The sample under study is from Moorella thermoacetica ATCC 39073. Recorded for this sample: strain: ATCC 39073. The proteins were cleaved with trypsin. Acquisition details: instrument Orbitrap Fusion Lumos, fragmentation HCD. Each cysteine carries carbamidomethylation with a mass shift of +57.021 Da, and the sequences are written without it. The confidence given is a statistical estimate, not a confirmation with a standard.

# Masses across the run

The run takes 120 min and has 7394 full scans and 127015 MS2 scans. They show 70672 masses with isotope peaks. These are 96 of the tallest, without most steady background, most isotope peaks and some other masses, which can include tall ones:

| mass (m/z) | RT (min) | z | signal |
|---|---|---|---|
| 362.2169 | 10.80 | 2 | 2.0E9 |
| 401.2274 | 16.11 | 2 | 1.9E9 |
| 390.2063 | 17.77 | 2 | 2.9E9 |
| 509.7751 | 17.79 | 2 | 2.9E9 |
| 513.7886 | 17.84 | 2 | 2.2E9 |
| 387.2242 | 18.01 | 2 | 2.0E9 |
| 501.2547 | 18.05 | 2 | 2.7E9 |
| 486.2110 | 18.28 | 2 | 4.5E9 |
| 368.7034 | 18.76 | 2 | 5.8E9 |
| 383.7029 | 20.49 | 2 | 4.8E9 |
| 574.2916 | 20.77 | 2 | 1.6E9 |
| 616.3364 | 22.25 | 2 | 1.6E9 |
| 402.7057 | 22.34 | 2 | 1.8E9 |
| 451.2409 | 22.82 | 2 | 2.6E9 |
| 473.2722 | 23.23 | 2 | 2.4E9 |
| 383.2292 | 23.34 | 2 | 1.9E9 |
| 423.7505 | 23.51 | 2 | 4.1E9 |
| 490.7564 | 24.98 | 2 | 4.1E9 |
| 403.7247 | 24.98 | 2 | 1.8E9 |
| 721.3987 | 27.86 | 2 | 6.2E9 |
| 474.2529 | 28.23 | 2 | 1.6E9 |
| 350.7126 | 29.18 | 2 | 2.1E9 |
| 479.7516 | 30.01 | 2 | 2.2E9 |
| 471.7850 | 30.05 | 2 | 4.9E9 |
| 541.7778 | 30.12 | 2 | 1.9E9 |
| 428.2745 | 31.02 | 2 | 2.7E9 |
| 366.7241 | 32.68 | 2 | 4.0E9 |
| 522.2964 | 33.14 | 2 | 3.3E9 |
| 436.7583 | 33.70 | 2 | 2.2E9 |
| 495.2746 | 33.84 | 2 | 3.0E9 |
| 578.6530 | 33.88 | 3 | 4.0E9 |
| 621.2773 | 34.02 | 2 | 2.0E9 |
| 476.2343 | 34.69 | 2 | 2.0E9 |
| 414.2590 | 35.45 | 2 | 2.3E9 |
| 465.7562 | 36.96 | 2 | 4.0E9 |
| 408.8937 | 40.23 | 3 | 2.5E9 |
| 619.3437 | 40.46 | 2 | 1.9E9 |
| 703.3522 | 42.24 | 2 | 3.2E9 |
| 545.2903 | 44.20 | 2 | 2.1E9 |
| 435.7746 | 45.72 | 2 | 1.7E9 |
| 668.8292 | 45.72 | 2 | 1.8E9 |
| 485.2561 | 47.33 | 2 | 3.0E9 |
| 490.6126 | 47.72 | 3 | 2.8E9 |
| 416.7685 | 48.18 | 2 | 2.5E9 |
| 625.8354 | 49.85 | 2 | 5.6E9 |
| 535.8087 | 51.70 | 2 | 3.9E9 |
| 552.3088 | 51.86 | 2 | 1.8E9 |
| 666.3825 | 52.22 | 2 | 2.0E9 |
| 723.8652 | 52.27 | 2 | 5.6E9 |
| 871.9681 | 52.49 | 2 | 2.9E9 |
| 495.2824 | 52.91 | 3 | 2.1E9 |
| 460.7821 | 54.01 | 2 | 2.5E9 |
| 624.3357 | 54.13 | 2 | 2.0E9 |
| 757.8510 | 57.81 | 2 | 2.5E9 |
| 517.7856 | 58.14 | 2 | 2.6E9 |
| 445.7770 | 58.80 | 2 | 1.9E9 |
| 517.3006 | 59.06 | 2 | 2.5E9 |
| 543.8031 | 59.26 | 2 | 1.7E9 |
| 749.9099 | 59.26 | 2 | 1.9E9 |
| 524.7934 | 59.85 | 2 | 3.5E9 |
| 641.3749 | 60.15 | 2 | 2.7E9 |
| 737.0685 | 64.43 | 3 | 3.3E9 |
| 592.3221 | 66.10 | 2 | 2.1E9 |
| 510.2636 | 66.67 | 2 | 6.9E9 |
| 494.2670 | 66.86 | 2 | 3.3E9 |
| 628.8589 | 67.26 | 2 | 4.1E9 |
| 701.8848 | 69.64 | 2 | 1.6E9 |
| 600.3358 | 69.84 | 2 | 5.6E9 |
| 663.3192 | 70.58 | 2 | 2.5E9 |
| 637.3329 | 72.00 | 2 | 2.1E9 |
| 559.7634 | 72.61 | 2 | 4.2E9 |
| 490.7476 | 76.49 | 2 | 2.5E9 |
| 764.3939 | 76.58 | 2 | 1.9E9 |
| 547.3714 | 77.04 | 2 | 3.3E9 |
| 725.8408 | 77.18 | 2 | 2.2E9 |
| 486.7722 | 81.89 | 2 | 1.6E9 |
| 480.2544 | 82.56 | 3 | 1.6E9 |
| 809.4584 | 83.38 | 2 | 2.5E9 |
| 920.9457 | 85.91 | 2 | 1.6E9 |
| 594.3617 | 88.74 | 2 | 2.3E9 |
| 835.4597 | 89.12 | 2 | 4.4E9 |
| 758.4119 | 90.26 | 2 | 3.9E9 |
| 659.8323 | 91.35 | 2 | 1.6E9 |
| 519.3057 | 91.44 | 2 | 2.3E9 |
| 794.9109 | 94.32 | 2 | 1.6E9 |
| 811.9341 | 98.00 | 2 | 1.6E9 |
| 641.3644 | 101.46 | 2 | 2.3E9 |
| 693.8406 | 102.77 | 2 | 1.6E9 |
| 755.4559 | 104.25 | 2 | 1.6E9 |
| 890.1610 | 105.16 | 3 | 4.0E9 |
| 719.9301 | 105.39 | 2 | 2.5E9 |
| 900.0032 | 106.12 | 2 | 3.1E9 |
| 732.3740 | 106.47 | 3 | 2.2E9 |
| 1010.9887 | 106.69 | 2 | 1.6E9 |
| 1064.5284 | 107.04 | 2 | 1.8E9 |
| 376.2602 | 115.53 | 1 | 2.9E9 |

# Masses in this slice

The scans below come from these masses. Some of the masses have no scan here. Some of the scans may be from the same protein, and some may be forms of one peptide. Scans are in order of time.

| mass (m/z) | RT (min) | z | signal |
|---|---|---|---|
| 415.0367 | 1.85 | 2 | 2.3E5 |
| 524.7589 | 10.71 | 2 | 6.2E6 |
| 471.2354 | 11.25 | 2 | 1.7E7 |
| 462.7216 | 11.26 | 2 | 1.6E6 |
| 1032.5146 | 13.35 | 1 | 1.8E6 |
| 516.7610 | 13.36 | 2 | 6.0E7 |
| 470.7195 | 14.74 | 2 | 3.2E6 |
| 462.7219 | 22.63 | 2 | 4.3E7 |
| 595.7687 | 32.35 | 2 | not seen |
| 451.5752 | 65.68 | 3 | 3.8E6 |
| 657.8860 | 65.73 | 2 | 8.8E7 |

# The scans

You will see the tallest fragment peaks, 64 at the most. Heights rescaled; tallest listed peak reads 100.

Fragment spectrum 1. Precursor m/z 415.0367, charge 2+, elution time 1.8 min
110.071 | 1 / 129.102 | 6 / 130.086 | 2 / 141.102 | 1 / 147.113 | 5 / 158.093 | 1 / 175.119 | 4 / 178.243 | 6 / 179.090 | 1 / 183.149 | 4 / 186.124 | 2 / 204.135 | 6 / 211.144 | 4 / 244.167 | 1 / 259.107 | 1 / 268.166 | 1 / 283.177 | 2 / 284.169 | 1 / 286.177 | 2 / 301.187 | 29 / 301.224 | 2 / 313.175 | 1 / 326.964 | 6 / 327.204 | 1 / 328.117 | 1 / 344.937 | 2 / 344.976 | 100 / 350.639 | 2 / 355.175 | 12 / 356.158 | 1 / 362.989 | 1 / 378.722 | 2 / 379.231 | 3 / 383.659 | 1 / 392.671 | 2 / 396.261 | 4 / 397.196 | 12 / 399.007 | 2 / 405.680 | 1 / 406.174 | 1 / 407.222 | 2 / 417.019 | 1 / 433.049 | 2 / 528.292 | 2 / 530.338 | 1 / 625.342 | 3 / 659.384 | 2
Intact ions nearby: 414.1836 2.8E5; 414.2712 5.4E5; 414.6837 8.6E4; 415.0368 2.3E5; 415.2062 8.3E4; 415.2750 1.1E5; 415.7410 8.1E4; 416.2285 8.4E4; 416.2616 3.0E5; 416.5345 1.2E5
Peak annotations: -
Candidates: no confident match

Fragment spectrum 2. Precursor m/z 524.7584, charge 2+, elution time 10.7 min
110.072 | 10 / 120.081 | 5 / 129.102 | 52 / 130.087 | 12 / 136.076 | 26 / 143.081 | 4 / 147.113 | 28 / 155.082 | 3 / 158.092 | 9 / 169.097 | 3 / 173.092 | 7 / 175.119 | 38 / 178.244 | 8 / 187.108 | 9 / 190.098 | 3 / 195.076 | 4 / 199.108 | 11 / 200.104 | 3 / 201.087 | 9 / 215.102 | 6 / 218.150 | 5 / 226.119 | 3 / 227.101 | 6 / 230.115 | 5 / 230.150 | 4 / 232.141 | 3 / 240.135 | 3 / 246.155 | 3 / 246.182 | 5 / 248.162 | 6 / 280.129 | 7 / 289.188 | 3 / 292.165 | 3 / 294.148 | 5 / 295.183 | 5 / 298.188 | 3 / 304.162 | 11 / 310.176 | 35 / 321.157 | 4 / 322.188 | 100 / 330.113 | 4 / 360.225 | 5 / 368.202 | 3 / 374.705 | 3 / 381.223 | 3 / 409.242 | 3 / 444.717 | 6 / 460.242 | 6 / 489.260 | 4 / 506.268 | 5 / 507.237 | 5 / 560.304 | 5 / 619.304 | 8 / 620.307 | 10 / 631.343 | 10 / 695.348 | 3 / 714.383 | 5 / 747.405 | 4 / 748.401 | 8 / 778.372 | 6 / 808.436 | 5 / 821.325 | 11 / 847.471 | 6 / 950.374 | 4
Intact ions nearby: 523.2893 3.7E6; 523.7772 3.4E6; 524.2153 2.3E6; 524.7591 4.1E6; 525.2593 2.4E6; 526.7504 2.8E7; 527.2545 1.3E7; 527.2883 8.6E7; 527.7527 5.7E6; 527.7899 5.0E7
Peak annotations:
* 147.113 = y1
* 218.150 = y2
* 289.188 = y3
* 360.225 = y4
* 489.260 = y5
* 560.304 = y6
* 631.343 = y7
* 778.372 = y8
* 143.081 = b2
* 129.102 = y1-H2O
* 130.087 = y1-NH3
* 714.383 = y8-CH4SO
* 444.717 = y9-H2O²⁺
Candidates:
- AAQM(+15.99)AAEAAAK (confidence 0.90)

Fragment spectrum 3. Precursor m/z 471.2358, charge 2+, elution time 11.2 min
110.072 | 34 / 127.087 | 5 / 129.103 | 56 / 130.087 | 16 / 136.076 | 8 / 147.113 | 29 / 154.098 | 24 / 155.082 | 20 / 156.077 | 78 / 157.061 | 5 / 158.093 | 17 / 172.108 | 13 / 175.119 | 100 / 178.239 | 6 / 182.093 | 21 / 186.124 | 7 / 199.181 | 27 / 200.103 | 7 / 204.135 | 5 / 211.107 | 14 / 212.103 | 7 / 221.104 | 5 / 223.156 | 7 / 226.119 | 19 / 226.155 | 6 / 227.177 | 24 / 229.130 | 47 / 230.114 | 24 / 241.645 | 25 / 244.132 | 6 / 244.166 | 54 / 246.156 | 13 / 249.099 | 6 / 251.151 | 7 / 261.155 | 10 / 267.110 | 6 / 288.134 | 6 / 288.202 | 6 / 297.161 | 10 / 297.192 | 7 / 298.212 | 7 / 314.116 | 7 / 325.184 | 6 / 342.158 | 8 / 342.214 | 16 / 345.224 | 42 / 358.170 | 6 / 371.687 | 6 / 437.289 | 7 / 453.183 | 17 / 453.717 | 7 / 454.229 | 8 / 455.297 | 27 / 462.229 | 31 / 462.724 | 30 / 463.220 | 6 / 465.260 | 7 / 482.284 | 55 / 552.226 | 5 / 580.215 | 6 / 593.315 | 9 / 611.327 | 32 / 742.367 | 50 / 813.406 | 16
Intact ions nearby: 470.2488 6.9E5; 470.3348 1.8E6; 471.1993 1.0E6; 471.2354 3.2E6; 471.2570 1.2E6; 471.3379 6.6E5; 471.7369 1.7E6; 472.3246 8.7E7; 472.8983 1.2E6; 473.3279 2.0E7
Peak annotations:
* 175.119 = y1
* 288.202 = y2
* 345.224 = y3
* 482.284 = y4
* 241.645 = y4²⁺
* 611.327 = y5
* 742.367 = y6
* 371.687 = y6²⁺
* 813.406 = y7
* 200.103 = b2
* 158.093 = y1-NH3
* 465.260 = y4-NH3
* 593.315 = y5-H2O
* 297.161 = y5-H2O²⁺
* 182.093 = b2-H2O
* 314.116 = b3-NH3
* 580.215 = b5-NH3
* 172.108 = a2
* 462.229 = prec-H2O²⁺
* 462.724 = prec-NH3²⁺
* 249.099 = int EH-H2O
* 267.110 = int EH
* 110.072 = immonium H
Candidates:
- QAMEHGLR (confidence 0.99)

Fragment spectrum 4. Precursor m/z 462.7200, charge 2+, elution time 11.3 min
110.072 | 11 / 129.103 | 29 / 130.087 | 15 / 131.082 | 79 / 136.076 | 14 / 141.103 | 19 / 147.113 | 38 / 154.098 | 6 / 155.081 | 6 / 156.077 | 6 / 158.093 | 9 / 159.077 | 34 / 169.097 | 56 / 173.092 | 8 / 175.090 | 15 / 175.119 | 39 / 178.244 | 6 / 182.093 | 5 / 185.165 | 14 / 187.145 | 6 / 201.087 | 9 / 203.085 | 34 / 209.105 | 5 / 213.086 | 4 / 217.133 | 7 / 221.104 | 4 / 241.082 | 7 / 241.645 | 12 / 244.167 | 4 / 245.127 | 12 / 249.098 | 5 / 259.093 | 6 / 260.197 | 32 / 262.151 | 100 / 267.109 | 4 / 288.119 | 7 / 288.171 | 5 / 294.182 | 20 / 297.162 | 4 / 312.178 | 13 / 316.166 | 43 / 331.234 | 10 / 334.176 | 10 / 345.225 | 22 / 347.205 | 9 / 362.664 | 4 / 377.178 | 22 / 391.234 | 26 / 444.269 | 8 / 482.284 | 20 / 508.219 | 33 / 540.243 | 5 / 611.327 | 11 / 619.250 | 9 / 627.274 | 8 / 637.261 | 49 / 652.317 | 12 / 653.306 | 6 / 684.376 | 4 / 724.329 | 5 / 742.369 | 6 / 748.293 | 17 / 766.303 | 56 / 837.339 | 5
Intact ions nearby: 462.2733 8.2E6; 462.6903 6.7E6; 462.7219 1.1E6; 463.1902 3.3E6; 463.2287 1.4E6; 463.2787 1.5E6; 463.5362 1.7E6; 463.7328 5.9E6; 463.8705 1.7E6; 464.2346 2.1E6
Compared with scan 3, the neutral mass is about 17.03 Da lighter. Shared peaks include scan 3's y1, y3, y4, y4²⁺, y5 and y6.
Peak annotations:
* 175.119 = y1
* 345.225 = y3
* 482.284 = y4
* 241.645 = y4²⁺
* 611.327 = y5
* 742.369 = y6
* 158.093 = y1-NH3
* 297.162 = y5-H2O²⁺
* 155.081 = a2
* 110.072 = immonium H
Candidates:
- (-17.03)-QAMEHGLR (confidence 0.90)

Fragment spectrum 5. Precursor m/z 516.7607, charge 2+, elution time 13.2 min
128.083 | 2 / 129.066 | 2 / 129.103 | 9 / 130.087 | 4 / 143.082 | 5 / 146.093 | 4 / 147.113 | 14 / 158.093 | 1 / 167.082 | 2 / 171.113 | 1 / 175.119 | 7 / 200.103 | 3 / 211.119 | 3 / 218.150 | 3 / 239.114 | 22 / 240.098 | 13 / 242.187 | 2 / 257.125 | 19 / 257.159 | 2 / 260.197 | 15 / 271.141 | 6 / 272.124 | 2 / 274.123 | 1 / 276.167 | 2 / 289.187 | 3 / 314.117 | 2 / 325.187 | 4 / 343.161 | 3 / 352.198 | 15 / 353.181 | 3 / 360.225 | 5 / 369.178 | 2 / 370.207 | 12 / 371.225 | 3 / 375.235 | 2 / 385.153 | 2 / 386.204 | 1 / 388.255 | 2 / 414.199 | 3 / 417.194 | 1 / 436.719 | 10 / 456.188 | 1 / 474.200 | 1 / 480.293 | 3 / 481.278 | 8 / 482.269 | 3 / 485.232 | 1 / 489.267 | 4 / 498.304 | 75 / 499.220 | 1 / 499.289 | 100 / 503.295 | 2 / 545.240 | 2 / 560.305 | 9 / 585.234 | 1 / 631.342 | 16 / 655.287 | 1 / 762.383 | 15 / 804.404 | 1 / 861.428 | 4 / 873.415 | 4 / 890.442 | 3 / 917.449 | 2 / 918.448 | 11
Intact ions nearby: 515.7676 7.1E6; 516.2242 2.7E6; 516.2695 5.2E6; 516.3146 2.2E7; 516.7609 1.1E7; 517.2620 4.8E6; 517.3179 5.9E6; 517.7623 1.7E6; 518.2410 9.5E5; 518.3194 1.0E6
Against scan 2, this peptide measures about 16.00 Da lighter. The peaks in common include scan 2's b2, y1, y2, y3, y4, y5, y6 and y7. Shifted by that mass: that scan's y8 to 762.383.
Peak annotations:
* 147.113 = y1
* 218.150 = y2
* 289.187 = y3
* 360.225 = y4
* 489.267 = y5
* 560.305 = y6
* 631.342 = y7
* 762.383 = y8
* 890.442 = y9
* 143.082 = b2
* 271.141 = b3
* 129.103 = y1-H2O
* 130.087 = y1-NH3
* 873.415 = y9-NH3
* 436.719 = y9-H2O²⁺
* 385.153 = b4-NH3
* 456.188 = b5-NH3
* 655.287 = b7-H2O
* 272.124 = int AAE
* 274.123 = int MAA
* 343.161 = int AAEA
Candidates:
- AAQMAAEAAAK (confidence 0.99)

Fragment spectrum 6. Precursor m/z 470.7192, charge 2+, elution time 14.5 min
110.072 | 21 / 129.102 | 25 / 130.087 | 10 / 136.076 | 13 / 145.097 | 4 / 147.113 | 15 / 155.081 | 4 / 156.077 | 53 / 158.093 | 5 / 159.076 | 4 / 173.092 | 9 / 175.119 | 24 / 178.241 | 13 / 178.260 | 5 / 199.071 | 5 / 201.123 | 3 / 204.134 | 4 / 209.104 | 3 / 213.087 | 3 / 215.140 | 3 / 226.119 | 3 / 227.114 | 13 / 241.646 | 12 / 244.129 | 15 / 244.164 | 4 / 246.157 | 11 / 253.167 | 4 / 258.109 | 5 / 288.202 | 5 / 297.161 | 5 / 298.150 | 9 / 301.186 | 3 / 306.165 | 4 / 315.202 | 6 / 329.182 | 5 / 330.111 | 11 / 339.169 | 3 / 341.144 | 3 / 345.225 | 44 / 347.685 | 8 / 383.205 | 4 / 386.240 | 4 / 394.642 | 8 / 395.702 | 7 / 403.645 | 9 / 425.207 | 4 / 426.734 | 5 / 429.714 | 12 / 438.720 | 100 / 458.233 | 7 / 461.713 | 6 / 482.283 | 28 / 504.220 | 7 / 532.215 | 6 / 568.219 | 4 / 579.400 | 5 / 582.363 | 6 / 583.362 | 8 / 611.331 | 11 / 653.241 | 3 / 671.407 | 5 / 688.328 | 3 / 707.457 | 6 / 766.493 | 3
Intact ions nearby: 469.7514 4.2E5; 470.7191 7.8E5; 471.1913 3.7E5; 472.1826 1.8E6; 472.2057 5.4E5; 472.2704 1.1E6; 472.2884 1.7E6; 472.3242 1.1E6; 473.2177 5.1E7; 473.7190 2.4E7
Relative to scan 4, this peptide measures about 16.00 Da heavier. The peaks in common include scan 4's y1, y3, y4, y4²⁺ and y5.
Peak annotations:
* 175.119 = y1
* 288.202 = y2
* 345.225 = y3
* 482.283 = y4
* 241.646 = y4²⁺
* 611.331 = y5
* 306.165 = y5²⁺
* 330.111 = b3
* 653.241 = b6
* 158.093 = y1-NH3
* 297.161 = y5-H2O²⁺
* 532.215 = b5-CH4SO
* 155.081 = a2
* 438.720 = prec-CH4SO²⁺
* 461.713 = prec-H2O²⁺
* 110.072 = immonium H
Candidates:
- (-17.03)-QAM(+15.99)EHGLR (confidence 0.99)

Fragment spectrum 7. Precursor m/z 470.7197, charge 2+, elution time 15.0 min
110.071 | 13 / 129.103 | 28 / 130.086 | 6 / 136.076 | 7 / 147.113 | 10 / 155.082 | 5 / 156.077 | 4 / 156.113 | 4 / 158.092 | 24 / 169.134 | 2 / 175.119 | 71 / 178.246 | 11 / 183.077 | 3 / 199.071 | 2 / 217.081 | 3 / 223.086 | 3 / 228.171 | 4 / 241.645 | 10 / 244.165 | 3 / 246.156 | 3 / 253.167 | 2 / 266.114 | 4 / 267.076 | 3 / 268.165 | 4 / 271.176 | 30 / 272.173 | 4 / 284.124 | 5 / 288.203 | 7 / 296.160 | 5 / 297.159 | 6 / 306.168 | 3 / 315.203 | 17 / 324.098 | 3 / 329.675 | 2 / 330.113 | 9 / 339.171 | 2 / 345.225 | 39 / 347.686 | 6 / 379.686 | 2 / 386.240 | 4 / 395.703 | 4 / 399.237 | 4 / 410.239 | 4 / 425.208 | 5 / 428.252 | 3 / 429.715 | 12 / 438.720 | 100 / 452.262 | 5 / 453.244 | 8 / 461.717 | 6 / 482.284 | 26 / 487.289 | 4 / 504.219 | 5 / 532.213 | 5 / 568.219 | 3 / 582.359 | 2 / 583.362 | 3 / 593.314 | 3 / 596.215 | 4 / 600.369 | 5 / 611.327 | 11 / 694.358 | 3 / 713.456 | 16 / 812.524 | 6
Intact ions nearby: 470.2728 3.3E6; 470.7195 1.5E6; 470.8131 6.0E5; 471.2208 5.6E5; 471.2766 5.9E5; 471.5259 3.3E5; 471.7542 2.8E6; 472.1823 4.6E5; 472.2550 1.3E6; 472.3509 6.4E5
Same precursor as scan 6 and at about the same time. The peaks in common include scan 6's b3, y1, y2, y3, y4, y4²⁺, y5 and y5²⁺.
Peak annotations:
* 175.119 = y1
* 288.203 = y2
* 345.225 = y3
* 482.284 = y4
* 241.645 = y4²⁺
* 611.327 = y5
* 306.168 = y5²⁺
* 379.686 = y6²⁺
* 183.077 = b2
* 330.113 = b3
* 596.215 = b5
* 158.092 = y1-NH3
* 271.176 = y2-NH3
* 593.314 = y5-H2O
* 297.159 = y5-H2O²⁺
* 347.686 = y6-CH4SO²⁺
* 266.114 = b3-CH4SO
* 532.213 = b5-CH4SO
* 155.082 = a2
* 568.219 = a5
* 438.720 = prec-CH4SO²⁺
* 461.717 = prec-H2O²⁺
* 110.071 = immonium H
Candidates:
- (-17.03)-QAM(+15.99)EHGLR (confidence 0.99)
Another precursor seems to contribute: KVIITAPAK (2+, m/z 470.81): y1 147.113, b2 228.171, y3 315.203, y4 386.240, y5 487.289, y6 600.369, y7 713.456, y8 812.524

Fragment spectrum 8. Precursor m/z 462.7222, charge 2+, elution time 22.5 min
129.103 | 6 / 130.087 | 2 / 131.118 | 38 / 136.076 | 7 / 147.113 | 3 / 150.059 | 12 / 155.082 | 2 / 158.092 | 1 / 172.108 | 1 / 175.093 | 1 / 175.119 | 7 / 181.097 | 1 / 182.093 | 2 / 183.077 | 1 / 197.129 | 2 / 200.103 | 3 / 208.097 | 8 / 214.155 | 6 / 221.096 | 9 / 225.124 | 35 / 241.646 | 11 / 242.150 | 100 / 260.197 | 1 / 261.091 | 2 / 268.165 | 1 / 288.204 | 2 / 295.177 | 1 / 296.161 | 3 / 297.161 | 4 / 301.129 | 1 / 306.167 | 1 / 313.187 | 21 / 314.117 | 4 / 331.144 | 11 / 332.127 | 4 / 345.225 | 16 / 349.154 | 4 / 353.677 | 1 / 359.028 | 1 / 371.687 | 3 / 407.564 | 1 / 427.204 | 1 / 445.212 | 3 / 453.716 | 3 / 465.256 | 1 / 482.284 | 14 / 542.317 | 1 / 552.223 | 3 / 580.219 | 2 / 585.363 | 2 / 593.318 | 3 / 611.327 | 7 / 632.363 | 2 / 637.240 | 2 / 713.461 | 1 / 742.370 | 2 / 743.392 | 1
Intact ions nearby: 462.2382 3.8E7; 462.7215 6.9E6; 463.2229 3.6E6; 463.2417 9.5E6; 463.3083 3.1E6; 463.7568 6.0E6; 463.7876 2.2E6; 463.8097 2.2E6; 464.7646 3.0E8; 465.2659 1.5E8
Same precursor as scan 4, but 11 min later. Recurring here: scan 4's y1, y3, y4, y4²⁺, y5 and y6.
Peak annotations:
* 175.119 = y1
* 288.204 = y2
* 345.225 = y3
* 482.284 = y4
* 241.646 = y4²⁺
* 611.327 = y5
* 306.167 = y5²⁺
* 742.370 = y6
* 371.687 = y6²⁺
* 183.077 = b2
* 314.117 = b3
* 580.219 = b5
* 637.240 = b6
* 158.092 = y1-NH3
* 465.256 = y4-NH3
* 593.318 = y5-H2O
* 297.161 = y5-H2O²⁺
* 155.082 = a2
* 552.223 = a5
* 453.716 = prec-H2O²⁺
* 332.127 = int AME
Candidates:
- (-17.03)-QAMEHGLR (confidence 0.99)

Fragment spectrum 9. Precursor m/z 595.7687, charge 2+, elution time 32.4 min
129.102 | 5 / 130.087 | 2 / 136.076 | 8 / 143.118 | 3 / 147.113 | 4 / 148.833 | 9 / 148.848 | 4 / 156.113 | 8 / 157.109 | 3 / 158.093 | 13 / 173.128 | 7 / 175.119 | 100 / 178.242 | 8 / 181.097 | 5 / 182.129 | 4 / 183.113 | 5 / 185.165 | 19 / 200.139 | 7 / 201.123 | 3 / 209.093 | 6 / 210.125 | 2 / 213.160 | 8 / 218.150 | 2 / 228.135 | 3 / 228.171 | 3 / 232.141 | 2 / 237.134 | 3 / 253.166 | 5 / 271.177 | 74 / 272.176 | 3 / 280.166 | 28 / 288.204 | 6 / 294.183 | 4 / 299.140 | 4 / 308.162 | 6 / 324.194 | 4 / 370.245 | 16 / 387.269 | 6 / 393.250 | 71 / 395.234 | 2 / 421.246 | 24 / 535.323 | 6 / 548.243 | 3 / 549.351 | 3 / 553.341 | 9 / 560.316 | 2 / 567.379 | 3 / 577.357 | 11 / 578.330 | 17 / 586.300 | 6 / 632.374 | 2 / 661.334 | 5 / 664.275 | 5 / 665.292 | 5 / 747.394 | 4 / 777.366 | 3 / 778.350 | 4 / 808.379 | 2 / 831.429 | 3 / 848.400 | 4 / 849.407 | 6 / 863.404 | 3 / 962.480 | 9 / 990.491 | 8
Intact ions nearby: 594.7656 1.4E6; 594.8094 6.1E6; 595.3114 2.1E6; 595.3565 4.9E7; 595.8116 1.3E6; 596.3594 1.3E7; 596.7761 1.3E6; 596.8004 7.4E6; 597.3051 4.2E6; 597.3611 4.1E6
Peak annotations: -
Candidates: unassigned

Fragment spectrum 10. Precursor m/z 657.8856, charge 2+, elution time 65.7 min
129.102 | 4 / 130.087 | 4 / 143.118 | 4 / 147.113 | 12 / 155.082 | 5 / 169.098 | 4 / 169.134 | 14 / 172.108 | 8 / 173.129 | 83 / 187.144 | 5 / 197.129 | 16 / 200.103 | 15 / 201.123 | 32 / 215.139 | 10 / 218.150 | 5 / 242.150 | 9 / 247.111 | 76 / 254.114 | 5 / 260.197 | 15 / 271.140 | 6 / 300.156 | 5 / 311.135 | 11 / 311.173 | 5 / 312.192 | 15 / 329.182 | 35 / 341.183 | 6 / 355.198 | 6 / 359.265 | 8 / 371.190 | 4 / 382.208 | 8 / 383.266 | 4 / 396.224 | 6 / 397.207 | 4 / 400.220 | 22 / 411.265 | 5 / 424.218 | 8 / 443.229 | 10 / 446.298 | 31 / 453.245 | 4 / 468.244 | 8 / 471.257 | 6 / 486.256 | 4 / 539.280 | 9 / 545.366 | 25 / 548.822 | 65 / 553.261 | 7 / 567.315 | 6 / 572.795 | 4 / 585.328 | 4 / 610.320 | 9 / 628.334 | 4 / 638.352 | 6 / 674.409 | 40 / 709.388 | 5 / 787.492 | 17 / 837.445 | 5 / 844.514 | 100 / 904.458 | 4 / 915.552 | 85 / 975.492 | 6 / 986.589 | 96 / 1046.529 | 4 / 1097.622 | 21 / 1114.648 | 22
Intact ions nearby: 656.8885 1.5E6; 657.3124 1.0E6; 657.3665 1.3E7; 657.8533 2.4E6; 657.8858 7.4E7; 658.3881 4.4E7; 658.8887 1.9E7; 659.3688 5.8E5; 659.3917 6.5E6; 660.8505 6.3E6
Peak annotations:
* 147.113 = y1
* 260.197 = y2
* 359.265 = y3
* 446.298 = y4
* 545.366 = y5
* 674.409 = y6
* 787.492 = y7
* 844.514 = y8
* 915.552 = y9
* 986.589 = y10
* 1114.648 = y11
* 201.123 = b2
* 329.182 = b3
* 400.220 = b4
* 471.257 = b5
* 129.102 = y1-H2O
* 130.087 = y1-NH3
* 1097.622 = y11-NH3
* 548.822 = y11-H2O²⁺
* 311.173 = b3-H2O
* 382.208 = b4-H2O
* 453.245 = b5-H2O
* 173.129 = a2
* 172.108 = int QA-CO
* 200.103 = int QA
* 242.150 = int LQ
* 271.140 = int QAA
* 300.156 = int GLE
* 371.190 = int AGLE
Candidates:
- SLQAAGLEVSVIK (confidence 0.99)

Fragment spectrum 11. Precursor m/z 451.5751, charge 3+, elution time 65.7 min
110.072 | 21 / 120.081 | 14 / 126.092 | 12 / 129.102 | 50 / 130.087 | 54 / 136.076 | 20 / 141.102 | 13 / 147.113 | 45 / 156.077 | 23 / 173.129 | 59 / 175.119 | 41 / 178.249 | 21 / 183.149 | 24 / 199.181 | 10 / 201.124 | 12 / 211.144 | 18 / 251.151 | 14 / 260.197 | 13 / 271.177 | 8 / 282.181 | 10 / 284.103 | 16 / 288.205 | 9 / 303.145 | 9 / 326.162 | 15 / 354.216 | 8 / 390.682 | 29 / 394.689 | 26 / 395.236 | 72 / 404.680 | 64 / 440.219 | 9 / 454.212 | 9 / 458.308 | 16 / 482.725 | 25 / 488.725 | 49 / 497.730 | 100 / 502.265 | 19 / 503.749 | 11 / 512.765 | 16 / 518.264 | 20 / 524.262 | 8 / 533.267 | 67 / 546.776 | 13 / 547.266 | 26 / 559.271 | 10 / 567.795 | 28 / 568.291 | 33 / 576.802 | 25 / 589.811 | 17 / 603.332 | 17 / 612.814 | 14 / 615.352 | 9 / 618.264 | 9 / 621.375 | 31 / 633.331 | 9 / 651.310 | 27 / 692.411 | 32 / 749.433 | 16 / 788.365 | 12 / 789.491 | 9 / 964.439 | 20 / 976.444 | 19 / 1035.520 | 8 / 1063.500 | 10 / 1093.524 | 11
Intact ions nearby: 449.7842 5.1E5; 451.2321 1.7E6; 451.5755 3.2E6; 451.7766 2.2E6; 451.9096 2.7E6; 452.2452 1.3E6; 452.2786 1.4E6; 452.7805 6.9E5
Peak annotations:
* 147.113 = y1
* 260.197 = y2
* 512.765 = y10²⁺
* 576.802 = y11²⁺
* 201.124 = b2
* 1093.524 = b11
* 129.102 = y1-H2O
* 130.087 = y1-NH3
* 567.795 = y11-H2O²⁺
* 568.291 = y11-NH3²⁺
* 976.444 = b10-H2O
* 173.129 = a2
Candidates:
- SLQAAGLEVSVIK with a calcium ion in place of two protons (+37.947 Da) (unlocalised) (confidence 0.40)

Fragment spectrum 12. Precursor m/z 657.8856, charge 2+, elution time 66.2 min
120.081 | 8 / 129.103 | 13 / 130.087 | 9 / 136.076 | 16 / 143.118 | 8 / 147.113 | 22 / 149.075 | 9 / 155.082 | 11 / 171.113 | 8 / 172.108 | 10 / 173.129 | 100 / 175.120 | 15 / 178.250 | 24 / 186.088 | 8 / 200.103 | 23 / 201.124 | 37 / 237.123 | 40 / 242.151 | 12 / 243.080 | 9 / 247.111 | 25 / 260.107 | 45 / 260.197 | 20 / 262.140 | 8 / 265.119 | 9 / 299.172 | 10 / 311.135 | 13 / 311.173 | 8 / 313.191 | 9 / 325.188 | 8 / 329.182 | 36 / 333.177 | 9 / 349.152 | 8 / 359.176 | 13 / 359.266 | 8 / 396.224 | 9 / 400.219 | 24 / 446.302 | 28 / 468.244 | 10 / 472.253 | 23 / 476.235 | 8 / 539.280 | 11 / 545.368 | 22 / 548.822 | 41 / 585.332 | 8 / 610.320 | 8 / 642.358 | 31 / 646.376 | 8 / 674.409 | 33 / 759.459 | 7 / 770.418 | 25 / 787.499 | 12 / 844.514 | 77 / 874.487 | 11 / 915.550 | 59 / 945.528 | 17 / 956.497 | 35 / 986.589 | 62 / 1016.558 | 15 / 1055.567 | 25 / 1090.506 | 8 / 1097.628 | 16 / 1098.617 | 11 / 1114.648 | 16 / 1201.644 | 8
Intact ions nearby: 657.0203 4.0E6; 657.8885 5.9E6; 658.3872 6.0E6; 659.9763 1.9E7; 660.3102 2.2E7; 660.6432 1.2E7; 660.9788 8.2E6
The same precursor as scan 10 and at about the same time. Shared peaks include scan 10's y4, y5, y6, y7, y8, y9, y10 and y11.
Peak annotations:
* 147.113 = y1
* 260.197 = y2
* 359.266 = y3
* 446.302 = y4
* 545.368 = y5
* 674.409 = y6
* 787.499 = y7
* 844.514 = y8
* 915.550 = y9
* 986.589 = y10
* 1114.648 = y11
* 201.124 = b2
* 329.182 = b3
* 400.219 = b4
* 956.497 = b10
* 1055.567 = b11
* 129.103 = y1-H2O
* 130.087 = y1-NH3
* 1097.628 = y11-NH3
* 548.822 = y11-H2O²⁺
* 311.173 = b3-H2O
* 173.129 = a2
* 143.118 = int GL-CO
* 171.113 = int GL
* 172.108 = int QA-CO
* 200.103 = int QA
* 242.151 = int LQ
Candidates:
- SLQAAGLEVSVIK (confidence 0.99)
Another precursor seems to contribute: MQVWQGLPAER (2+, m/z 657.84): y1 175.120, b2 260.107, b3 359.176, y4 472.253, y5 585.332, y6 642.358, y7 770.418

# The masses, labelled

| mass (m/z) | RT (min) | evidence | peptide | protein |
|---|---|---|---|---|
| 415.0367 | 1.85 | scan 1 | no label | - |
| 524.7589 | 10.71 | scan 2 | AAQM(+15.99)AAEAAAK | rpsK |
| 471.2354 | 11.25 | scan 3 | QAMEHGLR | rpsK |
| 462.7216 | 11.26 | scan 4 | (-17.03)-QAMEHGLR | rpsK |
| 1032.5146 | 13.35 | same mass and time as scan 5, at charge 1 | AAQMAAEAAAK | rpsK |
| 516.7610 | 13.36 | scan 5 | AAQMAAEAAAK | rpsK |
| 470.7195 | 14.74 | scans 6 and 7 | (-17.03)-QAM(+15.99)EHGLR | rpsK |
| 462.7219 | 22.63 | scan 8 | (-17.03)-QAMEHGLR | rpsK |
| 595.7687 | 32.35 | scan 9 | no label | - |
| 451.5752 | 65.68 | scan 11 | SLQAAGLEVSVIK, carrying a calcium ion in place of two protons (+37.947 Da) at an undetermined site (only a guess) | rpsK, if the peptide is right |
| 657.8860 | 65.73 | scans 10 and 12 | SLQAAGLEVSVIK | rpsK |

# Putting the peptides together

- Scans 2, 3, 4, 5, 6, 7, 8, 10 and 12: 3 peptides of Small ribosomal subunit protein uS11 (rpsK, Q2RFS4). These scans cover residues 63-81 and 100-112 of its 130 residues. Scan 11 may belong here too.